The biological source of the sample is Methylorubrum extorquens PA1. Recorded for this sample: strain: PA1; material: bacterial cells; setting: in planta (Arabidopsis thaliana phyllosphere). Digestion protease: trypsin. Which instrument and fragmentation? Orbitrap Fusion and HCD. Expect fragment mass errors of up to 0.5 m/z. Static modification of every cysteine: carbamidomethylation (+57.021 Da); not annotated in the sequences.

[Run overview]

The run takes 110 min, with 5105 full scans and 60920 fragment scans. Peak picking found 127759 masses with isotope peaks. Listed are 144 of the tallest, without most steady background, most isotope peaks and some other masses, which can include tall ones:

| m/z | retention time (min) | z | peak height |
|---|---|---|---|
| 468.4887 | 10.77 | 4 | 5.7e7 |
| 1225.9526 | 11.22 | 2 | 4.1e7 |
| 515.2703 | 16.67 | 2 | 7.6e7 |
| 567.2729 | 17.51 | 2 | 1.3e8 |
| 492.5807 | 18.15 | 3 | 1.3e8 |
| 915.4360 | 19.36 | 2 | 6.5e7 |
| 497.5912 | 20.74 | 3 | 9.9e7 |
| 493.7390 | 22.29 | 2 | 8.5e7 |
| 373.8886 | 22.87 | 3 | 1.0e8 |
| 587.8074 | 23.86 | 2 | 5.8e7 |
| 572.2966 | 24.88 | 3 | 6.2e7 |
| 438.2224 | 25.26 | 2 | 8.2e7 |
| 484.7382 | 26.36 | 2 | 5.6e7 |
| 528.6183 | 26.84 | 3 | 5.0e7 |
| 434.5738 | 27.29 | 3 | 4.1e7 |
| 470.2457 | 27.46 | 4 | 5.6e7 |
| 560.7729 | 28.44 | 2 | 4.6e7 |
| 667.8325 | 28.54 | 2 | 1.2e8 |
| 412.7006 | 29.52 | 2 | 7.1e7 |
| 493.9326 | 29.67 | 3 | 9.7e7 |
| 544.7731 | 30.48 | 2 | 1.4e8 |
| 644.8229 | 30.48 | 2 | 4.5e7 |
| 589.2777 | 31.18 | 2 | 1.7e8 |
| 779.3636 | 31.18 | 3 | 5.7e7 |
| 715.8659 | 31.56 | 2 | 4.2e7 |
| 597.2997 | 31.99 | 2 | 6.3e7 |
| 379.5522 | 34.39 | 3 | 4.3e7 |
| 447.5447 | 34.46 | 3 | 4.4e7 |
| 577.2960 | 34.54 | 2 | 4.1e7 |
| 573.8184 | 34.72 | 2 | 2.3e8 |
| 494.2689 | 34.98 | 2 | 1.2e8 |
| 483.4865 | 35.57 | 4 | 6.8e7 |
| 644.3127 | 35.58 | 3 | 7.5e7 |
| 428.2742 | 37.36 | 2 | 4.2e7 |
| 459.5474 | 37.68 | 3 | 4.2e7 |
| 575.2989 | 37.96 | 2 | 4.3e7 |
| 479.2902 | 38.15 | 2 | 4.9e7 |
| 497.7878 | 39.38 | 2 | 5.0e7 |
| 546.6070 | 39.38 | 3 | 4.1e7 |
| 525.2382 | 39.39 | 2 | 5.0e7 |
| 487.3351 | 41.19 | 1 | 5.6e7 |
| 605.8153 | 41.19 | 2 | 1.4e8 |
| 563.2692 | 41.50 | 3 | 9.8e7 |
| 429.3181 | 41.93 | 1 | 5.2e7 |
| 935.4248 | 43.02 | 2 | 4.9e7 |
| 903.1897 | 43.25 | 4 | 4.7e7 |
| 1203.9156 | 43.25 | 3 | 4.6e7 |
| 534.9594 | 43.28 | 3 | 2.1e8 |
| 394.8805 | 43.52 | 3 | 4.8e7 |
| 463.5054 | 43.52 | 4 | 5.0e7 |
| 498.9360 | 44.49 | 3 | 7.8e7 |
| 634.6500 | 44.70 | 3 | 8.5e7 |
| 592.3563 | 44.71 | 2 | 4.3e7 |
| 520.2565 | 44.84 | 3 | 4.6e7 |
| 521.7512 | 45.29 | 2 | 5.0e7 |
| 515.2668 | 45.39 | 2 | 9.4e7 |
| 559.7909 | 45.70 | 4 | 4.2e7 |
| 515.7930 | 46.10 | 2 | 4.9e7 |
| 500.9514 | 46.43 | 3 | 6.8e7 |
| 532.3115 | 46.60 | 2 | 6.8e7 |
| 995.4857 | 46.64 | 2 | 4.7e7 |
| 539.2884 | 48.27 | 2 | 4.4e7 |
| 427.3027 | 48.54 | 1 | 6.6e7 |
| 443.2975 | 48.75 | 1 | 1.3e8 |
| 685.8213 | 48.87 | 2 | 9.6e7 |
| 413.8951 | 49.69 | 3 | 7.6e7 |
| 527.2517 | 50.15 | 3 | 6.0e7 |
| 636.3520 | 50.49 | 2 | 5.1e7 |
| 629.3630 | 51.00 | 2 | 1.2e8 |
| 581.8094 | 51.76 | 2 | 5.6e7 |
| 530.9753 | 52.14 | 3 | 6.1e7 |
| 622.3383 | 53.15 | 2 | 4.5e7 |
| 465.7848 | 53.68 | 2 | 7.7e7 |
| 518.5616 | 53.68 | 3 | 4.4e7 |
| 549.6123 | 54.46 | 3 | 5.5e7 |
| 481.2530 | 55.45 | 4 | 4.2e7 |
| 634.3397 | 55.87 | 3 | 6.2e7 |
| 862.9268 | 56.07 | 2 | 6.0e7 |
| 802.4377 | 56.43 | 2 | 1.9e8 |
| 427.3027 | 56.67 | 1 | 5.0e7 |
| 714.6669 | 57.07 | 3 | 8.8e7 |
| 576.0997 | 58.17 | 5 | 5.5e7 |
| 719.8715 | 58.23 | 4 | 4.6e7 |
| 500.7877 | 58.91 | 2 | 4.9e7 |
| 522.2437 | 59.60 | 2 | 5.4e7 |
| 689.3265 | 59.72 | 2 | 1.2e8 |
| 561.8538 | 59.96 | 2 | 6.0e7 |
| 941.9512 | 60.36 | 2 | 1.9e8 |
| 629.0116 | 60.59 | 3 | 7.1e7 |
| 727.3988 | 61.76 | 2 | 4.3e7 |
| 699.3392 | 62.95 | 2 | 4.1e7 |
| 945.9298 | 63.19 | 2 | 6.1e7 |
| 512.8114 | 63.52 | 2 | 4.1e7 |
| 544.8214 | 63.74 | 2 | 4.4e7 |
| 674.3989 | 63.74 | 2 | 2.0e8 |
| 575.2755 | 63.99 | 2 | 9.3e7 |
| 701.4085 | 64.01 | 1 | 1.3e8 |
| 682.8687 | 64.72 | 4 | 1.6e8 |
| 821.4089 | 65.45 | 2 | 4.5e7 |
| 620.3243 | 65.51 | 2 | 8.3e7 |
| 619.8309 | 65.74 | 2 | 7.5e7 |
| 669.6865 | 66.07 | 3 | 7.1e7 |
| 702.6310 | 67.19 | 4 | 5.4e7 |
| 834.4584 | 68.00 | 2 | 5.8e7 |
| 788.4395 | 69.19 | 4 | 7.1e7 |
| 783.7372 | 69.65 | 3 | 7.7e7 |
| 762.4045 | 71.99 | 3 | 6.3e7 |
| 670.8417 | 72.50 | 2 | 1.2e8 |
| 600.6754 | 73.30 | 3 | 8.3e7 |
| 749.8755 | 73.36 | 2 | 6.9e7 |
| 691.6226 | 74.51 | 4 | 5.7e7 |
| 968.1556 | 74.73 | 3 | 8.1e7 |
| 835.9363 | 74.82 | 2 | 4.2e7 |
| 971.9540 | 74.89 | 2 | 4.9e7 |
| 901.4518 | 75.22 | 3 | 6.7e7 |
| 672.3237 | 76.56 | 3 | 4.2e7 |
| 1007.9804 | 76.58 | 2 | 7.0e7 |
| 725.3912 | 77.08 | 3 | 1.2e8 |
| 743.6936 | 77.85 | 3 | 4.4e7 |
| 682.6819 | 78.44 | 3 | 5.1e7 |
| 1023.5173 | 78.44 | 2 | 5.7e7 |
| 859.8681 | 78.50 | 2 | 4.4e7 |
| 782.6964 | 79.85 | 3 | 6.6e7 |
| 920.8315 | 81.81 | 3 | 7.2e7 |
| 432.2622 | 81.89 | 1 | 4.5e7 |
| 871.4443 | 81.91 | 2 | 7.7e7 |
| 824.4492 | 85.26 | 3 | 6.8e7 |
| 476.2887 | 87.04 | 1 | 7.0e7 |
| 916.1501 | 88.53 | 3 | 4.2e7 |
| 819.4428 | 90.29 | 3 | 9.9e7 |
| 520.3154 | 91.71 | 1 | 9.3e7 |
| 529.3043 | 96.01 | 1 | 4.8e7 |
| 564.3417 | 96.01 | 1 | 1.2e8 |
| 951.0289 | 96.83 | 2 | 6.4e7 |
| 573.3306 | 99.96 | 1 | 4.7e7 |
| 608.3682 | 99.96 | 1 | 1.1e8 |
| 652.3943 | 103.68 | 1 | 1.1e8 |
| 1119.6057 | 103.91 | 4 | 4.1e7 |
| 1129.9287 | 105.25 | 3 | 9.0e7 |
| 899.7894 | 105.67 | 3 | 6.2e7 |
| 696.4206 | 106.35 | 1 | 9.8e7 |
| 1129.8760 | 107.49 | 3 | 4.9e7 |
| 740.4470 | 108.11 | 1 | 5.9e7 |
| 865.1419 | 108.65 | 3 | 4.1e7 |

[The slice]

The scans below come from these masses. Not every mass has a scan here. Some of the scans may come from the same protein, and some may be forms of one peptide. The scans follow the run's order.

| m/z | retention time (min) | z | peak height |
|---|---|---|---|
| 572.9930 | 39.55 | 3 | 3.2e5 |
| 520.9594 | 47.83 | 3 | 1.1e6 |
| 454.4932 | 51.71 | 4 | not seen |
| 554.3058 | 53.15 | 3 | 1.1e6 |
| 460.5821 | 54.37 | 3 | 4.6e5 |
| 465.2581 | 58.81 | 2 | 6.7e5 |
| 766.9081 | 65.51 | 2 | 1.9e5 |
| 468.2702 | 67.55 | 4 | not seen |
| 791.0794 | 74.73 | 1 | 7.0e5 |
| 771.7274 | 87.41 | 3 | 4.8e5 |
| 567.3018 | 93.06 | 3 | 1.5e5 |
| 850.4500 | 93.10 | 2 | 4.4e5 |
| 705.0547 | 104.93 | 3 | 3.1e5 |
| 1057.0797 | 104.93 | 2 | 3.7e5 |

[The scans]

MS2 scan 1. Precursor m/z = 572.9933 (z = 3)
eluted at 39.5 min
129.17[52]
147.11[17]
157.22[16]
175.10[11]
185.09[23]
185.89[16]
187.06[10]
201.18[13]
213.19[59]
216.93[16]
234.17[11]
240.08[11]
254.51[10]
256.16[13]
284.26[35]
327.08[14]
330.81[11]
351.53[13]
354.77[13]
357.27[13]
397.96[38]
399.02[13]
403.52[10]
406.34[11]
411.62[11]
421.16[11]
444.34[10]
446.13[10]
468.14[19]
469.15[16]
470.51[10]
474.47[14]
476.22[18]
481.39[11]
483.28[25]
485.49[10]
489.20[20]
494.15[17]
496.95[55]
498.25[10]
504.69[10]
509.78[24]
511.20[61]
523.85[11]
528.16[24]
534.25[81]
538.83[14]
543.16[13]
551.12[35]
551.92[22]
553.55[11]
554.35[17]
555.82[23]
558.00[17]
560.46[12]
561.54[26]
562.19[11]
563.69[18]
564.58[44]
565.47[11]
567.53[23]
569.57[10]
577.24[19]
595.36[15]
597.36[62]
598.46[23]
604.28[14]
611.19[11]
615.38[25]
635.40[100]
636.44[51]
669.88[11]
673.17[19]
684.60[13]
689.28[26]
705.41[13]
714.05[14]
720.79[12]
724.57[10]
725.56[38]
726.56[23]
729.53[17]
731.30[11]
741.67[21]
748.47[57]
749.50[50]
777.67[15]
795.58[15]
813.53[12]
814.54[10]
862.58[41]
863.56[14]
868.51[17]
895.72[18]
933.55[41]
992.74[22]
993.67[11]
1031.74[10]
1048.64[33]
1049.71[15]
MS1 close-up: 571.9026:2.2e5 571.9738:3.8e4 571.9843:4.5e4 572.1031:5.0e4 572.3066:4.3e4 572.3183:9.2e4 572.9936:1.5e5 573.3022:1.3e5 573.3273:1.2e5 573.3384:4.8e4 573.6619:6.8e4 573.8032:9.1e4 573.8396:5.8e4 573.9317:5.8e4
Best candidate: RVVIEKPFGSDLASAK (high)
Peaks accounted for: y1+ +K at 147.11; y5+ at 489.20; y6+ +D at 604.28; y8+ +GS at 748.47; y10++ +PF at 496.95; b2+ +RV at 256.16; b5+ +VIE at 597.36; b6+ +K at 725.56; b8++ +PF at 485.49; a1+ or y1-H2O+ at 129.17; b5+ M+1 at 598.46; b6+ M+1 at 726.56

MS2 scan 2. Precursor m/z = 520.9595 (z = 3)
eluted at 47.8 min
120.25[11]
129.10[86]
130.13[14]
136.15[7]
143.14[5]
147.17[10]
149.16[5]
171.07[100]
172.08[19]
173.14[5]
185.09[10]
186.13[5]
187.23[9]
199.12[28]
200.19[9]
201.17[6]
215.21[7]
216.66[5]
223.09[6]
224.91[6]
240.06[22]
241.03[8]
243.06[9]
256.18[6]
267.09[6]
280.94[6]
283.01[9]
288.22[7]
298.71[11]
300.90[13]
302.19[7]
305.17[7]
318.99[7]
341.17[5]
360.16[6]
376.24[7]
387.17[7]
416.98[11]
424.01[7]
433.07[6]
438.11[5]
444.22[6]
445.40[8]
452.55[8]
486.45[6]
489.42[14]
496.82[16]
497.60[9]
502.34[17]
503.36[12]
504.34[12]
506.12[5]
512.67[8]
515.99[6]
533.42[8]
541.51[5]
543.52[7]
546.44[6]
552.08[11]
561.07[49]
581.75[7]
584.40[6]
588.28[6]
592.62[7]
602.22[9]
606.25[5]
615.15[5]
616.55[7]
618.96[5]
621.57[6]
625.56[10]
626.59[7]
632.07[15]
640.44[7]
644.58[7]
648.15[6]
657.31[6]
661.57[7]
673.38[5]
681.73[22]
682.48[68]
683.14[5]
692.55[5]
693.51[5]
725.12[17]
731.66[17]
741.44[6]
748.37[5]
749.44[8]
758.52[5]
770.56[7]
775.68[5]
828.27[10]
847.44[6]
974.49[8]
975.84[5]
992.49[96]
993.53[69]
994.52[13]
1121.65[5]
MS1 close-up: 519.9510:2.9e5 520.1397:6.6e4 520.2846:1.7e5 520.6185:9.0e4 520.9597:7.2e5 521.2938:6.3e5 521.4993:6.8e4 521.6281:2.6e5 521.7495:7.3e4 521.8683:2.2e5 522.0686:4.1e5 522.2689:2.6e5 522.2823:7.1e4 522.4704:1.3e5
Against scan 1, the neutral mass is about 156.10 Da lighter. The peaks in common include scan 1's y1+, y5+, y8+ and y10++.
Best candidate: VVIEKPFGSDLASAK (high)
Peaks accounted for: y1+ +K at 147.17; y3+ +SA at 305.17; y4+ +A at 376.24; y5+ +L at 489.42; y8+ +GSD at 748.37; y10+ +PF at 992.49; y10++ at 496.82; y11++ +K at 561.07; y12++ +E at 625.56; y13++ +I at 681.73; y14++ +V at 731.66; b2+ +VV at 199.12; y1-H2O+ at 129.10; a2+ at 171.07; imm(F) at 120.25; y10+ M+1 at 993.53

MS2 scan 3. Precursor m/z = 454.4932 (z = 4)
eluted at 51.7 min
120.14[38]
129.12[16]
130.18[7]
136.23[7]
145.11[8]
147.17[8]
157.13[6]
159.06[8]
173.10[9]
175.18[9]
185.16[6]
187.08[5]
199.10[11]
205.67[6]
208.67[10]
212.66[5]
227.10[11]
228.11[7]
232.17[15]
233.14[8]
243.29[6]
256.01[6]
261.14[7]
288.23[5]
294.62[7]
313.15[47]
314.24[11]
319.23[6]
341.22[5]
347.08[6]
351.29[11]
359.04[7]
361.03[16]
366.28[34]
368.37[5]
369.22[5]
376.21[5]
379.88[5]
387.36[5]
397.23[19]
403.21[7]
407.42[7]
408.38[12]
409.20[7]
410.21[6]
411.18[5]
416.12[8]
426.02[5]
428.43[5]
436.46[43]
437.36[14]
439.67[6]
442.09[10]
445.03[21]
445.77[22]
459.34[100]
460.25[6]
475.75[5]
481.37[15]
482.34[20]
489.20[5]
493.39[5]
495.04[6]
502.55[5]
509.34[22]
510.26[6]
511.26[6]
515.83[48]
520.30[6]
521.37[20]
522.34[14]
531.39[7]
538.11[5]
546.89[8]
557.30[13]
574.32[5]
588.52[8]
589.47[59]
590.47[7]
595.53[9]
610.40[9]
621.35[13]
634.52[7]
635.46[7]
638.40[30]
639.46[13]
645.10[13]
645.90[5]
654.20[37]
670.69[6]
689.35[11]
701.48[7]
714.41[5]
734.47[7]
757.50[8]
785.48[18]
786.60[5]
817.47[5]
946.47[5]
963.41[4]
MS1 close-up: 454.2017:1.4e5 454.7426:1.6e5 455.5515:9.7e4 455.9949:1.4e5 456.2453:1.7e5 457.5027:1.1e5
Best candidate: RVGPVEFLGEVRDEGR (high)
Peaks accounted for: y1+ +R at 175.18; y2+ +G at 232.17; y6++ at 366.28; y8++ +GE at 459.34; y9++ +L at 515.83; y10++ +F at 589.47; y11++ +E at 654.20; y11+++ at 436.46; b3+ +RVG at 313.15; b5+ +PV at 509.34; b6+ +E at 638.40; b7+ +F at 785.48; y6-NH3+ at 714.41; b6-NH3+ at 621.35; a1+ at 129.12; a5+ at 481.37; a6+ at 610.40; imm(F) at 120.14; b5+ M+1 at 510.26; b6+ M+1 at 639.46; b7+ M+1 at 786.60

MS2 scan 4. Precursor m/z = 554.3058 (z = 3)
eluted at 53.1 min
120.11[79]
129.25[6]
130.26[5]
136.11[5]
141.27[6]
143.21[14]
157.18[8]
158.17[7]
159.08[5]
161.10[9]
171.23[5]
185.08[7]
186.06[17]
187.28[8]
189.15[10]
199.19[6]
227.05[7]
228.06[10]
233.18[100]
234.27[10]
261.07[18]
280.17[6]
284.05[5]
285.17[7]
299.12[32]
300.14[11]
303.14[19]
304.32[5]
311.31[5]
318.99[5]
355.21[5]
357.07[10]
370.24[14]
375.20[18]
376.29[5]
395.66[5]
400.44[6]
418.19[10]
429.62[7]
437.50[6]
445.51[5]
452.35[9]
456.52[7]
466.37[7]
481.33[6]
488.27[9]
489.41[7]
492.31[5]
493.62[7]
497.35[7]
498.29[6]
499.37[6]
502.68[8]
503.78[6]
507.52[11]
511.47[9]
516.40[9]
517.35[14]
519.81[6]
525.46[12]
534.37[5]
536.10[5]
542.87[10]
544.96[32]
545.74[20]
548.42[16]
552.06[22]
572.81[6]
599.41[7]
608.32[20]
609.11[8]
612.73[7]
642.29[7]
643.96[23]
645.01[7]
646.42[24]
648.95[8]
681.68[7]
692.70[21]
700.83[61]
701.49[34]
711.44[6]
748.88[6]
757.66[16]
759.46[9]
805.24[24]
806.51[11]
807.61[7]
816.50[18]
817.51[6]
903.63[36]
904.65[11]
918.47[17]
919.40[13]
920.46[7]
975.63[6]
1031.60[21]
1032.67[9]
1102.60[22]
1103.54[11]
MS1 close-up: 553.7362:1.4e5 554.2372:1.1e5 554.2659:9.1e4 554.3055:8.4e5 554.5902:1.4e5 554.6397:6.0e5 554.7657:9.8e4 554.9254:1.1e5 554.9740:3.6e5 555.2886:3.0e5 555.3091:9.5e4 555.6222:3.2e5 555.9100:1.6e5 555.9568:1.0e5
Best candidate: FINALAQSGIEVDRK (high)
Peaks accounted for: y2+ +RK at 303.14; y3+ +D at 418.19; y4+ +V at 517.35; y5+ +E at 646.42; y6+ +I at 759.46; y7+ +G at 816.50; y8+ +S at 903.63; y9+ +Q at 1031.60; y9++ at 516.40; y10+ +A at 1102.60; y10++ at 552.06; y11++ +L at 608.32; y12++ +A at 643.96; y13++ +N at 700.83; y14++ +I at 757.66; b2+ +FI at 261.07; b3+ +N at 375.20; b11++ at 572.81; y10-H2O++ at 542.87; a2+ at 233.18; p-H2O+++ at 548.42; imm(F) at 120.11; b3+ M+1 at 376.29; y7+ M+1 at 817.51; y8+ M+1 at 904.65; y9+ M+1 at 1032.67; y10+ M+1 at 1103.54

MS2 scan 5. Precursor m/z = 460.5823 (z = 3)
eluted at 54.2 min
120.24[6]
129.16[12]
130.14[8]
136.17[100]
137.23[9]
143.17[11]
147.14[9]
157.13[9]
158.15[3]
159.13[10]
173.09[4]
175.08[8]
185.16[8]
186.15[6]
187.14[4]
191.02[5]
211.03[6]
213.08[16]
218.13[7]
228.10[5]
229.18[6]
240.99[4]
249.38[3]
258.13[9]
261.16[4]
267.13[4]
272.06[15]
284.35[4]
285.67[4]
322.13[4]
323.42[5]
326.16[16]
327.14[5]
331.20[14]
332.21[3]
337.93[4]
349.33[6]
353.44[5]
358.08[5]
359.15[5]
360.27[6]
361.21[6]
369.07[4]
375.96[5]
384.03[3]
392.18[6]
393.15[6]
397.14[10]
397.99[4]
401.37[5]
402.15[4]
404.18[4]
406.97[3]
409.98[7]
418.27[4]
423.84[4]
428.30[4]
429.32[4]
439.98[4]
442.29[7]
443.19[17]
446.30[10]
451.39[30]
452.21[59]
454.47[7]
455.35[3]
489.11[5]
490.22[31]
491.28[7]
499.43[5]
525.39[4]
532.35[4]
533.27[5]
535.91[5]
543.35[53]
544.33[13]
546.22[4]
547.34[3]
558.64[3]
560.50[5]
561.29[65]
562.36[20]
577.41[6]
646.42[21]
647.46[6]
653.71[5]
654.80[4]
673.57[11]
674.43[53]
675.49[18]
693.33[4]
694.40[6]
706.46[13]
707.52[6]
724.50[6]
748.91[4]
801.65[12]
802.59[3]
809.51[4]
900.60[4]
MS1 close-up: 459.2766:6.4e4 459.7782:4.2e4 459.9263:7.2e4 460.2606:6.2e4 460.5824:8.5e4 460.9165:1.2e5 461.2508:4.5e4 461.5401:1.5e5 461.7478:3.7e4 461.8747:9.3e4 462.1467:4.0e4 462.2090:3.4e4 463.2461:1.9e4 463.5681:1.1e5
Best candidate: ARFDAIYPDLAK (high)
Peaks accounted for: y1+ +K at 147.14; y2+ +A at 218.13; y3+ +L at 331.20; y4+ +D at 446.30; y5+ +P at 543.35; y6+ +Y at 706.46; b2+ +AR at 228.10; b4+ +FD at 490.22; b5+ +A at 561.29; b6+ +I at 674.43; y1-H2O+ at 129.16; y4-H2O+ at 428.30; imm(Y) at 136.17; b4+ M+1 at 491.28; b5+ M+1 at 562.36; b6+ M+1 at 675.49; y6+ M+1 at 707.52

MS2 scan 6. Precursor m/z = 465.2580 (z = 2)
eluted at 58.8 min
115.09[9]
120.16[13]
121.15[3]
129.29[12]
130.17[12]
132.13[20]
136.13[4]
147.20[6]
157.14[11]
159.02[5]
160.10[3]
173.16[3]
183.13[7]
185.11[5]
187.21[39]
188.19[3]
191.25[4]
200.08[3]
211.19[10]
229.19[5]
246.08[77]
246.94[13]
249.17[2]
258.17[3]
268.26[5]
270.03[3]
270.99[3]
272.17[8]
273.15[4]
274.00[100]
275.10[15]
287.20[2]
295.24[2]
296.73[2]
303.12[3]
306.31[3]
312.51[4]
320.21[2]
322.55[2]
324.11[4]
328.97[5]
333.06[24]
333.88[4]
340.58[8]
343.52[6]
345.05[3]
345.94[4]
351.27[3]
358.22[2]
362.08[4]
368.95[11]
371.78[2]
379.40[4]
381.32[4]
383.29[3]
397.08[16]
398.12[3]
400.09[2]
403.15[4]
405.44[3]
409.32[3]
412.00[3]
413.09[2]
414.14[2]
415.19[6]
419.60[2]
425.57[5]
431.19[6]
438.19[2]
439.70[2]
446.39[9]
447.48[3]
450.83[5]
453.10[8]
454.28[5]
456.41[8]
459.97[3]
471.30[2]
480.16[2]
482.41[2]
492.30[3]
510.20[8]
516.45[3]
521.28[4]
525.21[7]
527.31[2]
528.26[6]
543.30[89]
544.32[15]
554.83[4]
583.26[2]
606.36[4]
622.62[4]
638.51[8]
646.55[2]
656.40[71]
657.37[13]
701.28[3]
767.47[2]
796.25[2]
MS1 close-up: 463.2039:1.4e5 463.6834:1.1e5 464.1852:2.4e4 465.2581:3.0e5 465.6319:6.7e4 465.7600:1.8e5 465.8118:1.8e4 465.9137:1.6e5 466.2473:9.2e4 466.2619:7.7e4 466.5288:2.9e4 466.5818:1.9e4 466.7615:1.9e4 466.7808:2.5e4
Best candidate: SWLPLGEK (fairly high)
Peaks accounted for: y1+ +K at 147.20; y3+ +GE at 333.06; y4+ +L at 446.39; y5+ +P at 543.30; y5++ at 272.17; y6+ +L at 656.40; b2+ +SW at 274.00; y1-NH3+ at 130.17; y6-H2O+ at 638.51; a2+ at 246.08; imm(W) at 159.02; y4+ M+1 at 447.48; y5+ M+1 at 544.32; y6+ M+1 at 657.37

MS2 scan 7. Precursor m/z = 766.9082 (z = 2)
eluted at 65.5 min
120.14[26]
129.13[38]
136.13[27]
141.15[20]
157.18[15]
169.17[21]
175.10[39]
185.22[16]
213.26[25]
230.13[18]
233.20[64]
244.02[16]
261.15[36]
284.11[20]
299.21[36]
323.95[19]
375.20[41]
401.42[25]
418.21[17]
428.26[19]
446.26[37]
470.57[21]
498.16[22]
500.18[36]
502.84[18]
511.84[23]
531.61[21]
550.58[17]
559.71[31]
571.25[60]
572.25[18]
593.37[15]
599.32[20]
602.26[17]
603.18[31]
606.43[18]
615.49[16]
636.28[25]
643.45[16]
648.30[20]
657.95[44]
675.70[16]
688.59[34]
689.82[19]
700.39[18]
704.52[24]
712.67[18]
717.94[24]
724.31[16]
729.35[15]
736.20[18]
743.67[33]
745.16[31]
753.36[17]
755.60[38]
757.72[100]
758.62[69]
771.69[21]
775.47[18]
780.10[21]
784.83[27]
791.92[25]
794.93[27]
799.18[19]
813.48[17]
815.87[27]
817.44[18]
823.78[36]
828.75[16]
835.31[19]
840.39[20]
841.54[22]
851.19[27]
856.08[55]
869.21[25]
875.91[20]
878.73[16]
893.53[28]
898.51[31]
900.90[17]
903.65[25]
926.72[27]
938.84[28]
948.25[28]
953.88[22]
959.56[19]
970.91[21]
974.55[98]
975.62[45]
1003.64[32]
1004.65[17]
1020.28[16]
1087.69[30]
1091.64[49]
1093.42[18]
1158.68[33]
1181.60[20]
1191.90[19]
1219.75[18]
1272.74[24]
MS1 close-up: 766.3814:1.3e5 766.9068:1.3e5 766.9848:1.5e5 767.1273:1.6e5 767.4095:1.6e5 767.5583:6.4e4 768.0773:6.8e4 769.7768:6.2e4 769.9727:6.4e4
Relative to scan 4, the neutral mass is about 128.09 Da lighter. Recurring here: scan 4's b2+ and b3+. Shifted by that mass: scan 4's y2+ to 175.10 (y1+ here), y7+ to 688.59 (y6+ here), y8+ to 775.47 (y7+ here), y9+ to 903.65 (y8+ here), y10+ to 974.55 (y9+ here).
Best candidate: FINALAQSGIEVDR (high)
Peaks accounted for: y1+ +R at 175.10; y6+ at 688.59; y7+ +S at 775.47; y8+ +Q at 903.65; y9+ +A at 974.55; y10+ +L at 1087.69; y11+ +A at 1158.68; y12+ +N at 1272.74; b2+ +FI at 261.15; b3+ +N at 375.20; b4+ +A at 446.26; y1-H2O+ at 157.18; b4-H2O+ at 428.26; a2+ at 233.20; a4+ at 418.21; p-H2O++ at 757.72; y9+ M+1 at 975.62

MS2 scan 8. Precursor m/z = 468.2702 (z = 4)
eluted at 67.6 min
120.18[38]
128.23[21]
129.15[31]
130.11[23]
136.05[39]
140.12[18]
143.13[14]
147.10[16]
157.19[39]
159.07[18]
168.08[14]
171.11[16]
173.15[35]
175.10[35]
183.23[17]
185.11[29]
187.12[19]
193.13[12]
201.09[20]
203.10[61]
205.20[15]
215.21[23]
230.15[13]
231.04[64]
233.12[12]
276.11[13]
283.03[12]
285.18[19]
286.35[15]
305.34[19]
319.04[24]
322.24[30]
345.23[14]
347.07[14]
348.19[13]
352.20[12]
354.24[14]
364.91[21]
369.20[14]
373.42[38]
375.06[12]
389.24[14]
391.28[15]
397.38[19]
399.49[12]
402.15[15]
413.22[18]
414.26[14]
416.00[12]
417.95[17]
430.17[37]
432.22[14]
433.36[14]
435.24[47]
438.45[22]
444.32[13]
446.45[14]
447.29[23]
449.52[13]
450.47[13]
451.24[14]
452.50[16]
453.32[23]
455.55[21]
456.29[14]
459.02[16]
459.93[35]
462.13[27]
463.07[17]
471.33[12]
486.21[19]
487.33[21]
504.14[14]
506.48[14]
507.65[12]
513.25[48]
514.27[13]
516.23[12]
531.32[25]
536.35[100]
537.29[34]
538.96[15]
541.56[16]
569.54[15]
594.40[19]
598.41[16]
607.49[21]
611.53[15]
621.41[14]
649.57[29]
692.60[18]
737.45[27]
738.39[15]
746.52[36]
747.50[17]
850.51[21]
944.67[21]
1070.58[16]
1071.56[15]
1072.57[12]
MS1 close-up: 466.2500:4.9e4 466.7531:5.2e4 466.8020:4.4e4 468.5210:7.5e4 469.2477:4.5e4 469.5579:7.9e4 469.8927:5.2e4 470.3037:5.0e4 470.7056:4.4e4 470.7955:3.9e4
Best candidate: TEIAVHFKPTPLTLFR (high)
Peaks accounted for: y1+ +R at 175.10; y2+ +F at 322.24; y3+ +L at 435.24; y4+ +T at 536.35; y5+ +L at 649.57; y6+ +P at 746.52; y8+ +PT at 944.67; b2+ +TE at 231.04; b11++ at 611.53; y1-H2O+ at 157.19; a2+ at 203.10; imm(F) at 120.18; y4+ M+1 at 537.29; y6+ M+1 at 747.50

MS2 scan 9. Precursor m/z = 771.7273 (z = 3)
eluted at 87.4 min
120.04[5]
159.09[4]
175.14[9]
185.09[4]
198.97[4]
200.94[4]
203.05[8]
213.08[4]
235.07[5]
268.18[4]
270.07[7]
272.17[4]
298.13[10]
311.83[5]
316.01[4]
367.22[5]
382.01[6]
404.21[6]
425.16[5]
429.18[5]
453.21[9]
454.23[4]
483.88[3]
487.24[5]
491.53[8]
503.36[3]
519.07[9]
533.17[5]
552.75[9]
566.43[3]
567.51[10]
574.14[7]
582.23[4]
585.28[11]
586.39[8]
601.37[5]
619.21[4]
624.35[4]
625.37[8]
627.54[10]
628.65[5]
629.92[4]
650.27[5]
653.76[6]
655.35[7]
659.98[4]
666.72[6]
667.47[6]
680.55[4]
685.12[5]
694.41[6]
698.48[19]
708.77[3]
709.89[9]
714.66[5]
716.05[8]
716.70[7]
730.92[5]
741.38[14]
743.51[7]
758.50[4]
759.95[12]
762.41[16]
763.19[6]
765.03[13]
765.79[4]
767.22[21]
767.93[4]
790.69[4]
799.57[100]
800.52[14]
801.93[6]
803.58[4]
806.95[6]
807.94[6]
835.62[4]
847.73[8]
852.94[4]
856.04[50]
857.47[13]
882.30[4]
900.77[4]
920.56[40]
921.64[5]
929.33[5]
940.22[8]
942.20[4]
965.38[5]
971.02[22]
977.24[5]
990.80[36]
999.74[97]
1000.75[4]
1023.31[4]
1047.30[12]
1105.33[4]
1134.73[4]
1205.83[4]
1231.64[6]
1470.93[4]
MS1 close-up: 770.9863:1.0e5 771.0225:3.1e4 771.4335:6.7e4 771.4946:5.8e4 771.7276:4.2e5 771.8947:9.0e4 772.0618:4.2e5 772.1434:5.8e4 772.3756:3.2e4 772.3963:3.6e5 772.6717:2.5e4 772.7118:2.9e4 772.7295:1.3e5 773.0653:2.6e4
Best candidate: DSLGTELPIRPGELNWMTAGR (high)
Peaks accounted for: y1+ +R at 175.14; y4+ +TAG at 404.21; y10++ at 567.51; y11+ +P at 1231.64; y12++ +R at 694.41; y14++ +PI at 799.57; y15++ +L at 856.04; y16++ +E at 920.56; y17++ +T at 971.02; y18++ +G at 999.74; b2+ +DS at 203.05; b3+ +L at 316.01; y18-H2O++ at 990.80; y19-H2O++ at 1047.30; b2-H2O+ at 185.09; b3-H2O+ at 298.13; b6-H2O+ at 585.28; b7-H2O+ or y19-H2O+++ at 698.48; imm(W) at 159.09

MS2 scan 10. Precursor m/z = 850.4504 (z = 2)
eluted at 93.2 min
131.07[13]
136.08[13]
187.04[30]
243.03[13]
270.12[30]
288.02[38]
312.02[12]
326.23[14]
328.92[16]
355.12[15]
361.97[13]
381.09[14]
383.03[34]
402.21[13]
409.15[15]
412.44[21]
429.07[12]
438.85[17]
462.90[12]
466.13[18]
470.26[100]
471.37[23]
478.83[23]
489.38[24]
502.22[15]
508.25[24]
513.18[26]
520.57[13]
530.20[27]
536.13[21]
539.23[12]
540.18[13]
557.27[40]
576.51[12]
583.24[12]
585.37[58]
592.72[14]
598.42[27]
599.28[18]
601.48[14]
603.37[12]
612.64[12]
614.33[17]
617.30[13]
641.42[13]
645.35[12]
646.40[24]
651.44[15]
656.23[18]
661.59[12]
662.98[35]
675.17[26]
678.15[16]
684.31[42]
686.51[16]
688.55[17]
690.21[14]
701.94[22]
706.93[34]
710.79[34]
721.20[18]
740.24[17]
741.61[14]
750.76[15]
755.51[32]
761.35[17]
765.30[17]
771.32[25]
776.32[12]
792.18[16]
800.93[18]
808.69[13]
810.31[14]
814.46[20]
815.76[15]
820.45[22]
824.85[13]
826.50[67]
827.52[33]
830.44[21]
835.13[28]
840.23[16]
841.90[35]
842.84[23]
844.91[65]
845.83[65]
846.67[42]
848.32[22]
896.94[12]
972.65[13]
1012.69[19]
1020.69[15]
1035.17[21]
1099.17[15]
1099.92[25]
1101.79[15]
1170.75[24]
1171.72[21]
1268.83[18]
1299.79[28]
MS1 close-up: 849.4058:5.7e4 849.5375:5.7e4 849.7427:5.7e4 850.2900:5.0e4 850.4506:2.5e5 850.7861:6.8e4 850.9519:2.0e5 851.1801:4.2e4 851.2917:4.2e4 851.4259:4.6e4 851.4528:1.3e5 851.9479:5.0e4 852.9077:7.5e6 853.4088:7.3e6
Best candidate: ADTIEASWAAVDPLLK (high)
Peaks accounted for: y4+ at 470.26; y5+ +D at 585.37; y6+ +V at 684.31; y7+ +A at 755.51; y8+ +A at 826.50; y9+ +W at 1012.69; y11+ +AS at 1170.75; y12+ +E at 1299.79; y13++ +I at 706.93; b2+ +AD at 187.04; b3+ +T at 288.02; b5+ +IE at 530.20; b3-H2O+ at 270.12; b4-H2O+ at 383.03; b6-H2O+ at 583.24; a5+ at 502.22; p-H2O++ at 841.90; y4+ M+1 at 471.37; y8+ M+1 at 827.52; y11+ M+1 at 1171.72

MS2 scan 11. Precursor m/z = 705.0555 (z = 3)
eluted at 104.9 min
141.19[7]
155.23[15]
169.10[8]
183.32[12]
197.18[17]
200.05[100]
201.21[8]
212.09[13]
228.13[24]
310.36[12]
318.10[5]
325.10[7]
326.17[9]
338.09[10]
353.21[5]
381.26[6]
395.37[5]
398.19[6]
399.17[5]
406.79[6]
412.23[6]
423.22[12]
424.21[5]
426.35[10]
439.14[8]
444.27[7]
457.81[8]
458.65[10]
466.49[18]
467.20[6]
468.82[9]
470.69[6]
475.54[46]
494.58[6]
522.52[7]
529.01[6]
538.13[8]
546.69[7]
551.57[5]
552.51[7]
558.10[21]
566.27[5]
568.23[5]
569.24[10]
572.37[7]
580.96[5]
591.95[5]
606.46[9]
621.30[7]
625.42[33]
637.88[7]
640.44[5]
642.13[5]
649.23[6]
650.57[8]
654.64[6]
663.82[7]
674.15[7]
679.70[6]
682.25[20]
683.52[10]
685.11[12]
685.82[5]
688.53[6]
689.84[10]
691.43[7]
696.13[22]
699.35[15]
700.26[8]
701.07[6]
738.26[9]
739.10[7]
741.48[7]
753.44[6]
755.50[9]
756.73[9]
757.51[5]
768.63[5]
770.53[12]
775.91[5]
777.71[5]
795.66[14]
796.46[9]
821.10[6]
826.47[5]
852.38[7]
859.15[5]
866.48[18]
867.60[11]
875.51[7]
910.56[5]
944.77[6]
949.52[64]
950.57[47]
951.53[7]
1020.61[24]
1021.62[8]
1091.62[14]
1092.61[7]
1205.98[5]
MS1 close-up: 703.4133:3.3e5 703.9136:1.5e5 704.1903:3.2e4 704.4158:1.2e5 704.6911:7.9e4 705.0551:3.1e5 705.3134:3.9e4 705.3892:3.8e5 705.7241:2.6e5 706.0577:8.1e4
Best candidate: NIPVLLAGMLAAPNLGTEYR (high)
Peaks accounted for: y3+ +EYR at 467.20; y4+ +T at 568.23; y5+ +G at 625.42; y7+ +NL at 852.38; y8+ +P at 949.52; y8++ at 475.54; y9+ +A at 1020.61; y10+ +A at 1091.62; b2+ +NI at 228.13; b6+ at 650.57; a2+ at 200.05; p-H2O+++ at 699.35; y8+ M+1 at 950.57; y9+ M+1 at 1021.62; y10+ M+1 at 1092.61

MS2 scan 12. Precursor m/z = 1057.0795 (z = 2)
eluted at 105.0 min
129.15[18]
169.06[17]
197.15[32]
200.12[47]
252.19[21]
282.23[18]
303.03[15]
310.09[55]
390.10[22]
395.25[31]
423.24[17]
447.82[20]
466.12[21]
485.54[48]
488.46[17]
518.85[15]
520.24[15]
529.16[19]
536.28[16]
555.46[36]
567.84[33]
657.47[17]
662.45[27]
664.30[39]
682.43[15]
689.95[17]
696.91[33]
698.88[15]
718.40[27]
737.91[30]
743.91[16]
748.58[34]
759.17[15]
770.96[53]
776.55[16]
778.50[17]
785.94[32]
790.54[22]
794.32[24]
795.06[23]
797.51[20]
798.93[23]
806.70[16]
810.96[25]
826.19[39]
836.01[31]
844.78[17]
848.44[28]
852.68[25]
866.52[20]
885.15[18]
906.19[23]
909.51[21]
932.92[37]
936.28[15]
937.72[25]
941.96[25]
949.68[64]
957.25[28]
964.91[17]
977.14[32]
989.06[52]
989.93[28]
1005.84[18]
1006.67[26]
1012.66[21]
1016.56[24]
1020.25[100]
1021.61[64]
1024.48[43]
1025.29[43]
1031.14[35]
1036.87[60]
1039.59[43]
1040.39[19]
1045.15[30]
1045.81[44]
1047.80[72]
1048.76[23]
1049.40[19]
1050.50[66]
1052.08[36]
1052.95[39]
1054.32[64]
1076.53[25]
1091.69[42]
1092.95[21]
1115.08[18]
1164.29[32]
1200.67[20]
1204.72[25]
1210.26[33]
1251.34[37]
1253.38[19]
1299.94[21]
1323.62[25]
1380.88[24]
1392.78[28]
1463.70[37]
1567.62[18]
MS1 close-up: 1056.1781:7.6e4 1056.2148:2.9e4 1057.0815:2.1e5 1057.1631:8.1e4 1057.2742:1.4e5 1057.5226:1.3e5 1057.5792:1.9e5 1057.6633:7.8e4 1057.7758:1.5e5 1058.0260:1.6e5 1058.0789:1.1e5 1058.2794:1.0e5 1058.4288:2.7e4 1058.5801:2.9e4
The same neutral mass as scan 11, in a different charge state and at about the same time. Shared peaks include that scan's y7+, y8+ and y10+.
Best candidate: NIPVLLAGMLAAPNLGTEYR (high)
Peaks accounted for: y7+ at 852.68; y8+ +P at 949.68; y10+ +AA at 1091.69; y11+ +L at 1204.72; y13+ +GM at 1392.78; y13++ at 696.91; y14+ +A at 1463.70; b8+ at 778.50; b9+ +M at 909.51; b5-NH3+ at 520.24; a2+ at 200.12; p-H2O++ at 1047.80

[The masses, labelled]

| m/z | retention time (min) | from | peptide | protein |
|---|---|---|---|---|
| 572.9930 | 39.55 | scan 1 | RVVIEKPFGSDLASAK | zwf |
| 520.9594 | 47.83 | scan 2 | VVIEKPFGSDLASAK | zwf |
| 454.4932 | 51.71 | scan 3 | RVGPVEFLGEVRDEGR | secE |
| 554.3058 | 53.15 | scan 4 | FINALAQSGIEVDRK | rplT |
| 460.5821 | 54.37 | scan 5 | ARFDAIYPDLAK | Putative acyl-CoA thioesterase (TesA-like) (A0A2N9AL51) |
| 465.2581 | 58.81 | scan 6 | SWLPLGEK | zwf |
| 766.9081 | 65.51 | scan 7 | FINALAQSGIEVDR | rplT |
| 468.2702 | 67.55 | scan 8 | TEIAVHFKPTPLTLFR | zwf |
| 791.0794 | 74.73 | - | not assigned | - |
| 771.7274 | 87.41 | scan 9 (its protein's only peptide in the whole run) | DSLGTELPIRPGELNWMTAGR | Pirin family protein (A0AAX3WF45) (rests on one peptide) |
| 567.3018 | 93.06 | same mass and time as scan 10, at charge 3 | ADTIEASWAAVDPLLK | zwf |
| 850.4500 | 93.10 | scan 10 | ADTIEASWAAVDPLLK | zwf |
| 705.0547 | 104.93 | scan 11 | NIPVLLAGMLAAPNLGTEYR | Putative acyl-CoA thioesterase (TesA-like) (A0A2N9AL51) |
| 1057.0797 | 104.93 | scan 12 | NIPVLLAGMLAAPNLGTEYR | Putative acyl-CoA thioesterase (TesA-like) (A0A2N9AL51) |

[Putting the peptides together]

- Scans 1, 2, 6, 8 and 10: 5 peptides of Glucose-6-phosphate 1-dehydrogenase (zwf, B7KNZ6, Methylorubrum extorquens). These scans cover residues 159-174, 359-374, 450-465 and 495-502 of its 502 residues.
- Scans 4 and 7: 2 peptides of Large ribosomal subunit protein bL20 (rplT, A9W371, Methylorubrum extorquens). These scans cover residues 79-93 of its 121 residues.
- Scans 5, 11 and 12: 2 peptides of Putative acyl-CoA thioesterase (TesA-like) (TK0001_1483, A0A2N9AL51, Methylorubrum extorquens). These scans cover residues 126-157 of its 216 residues.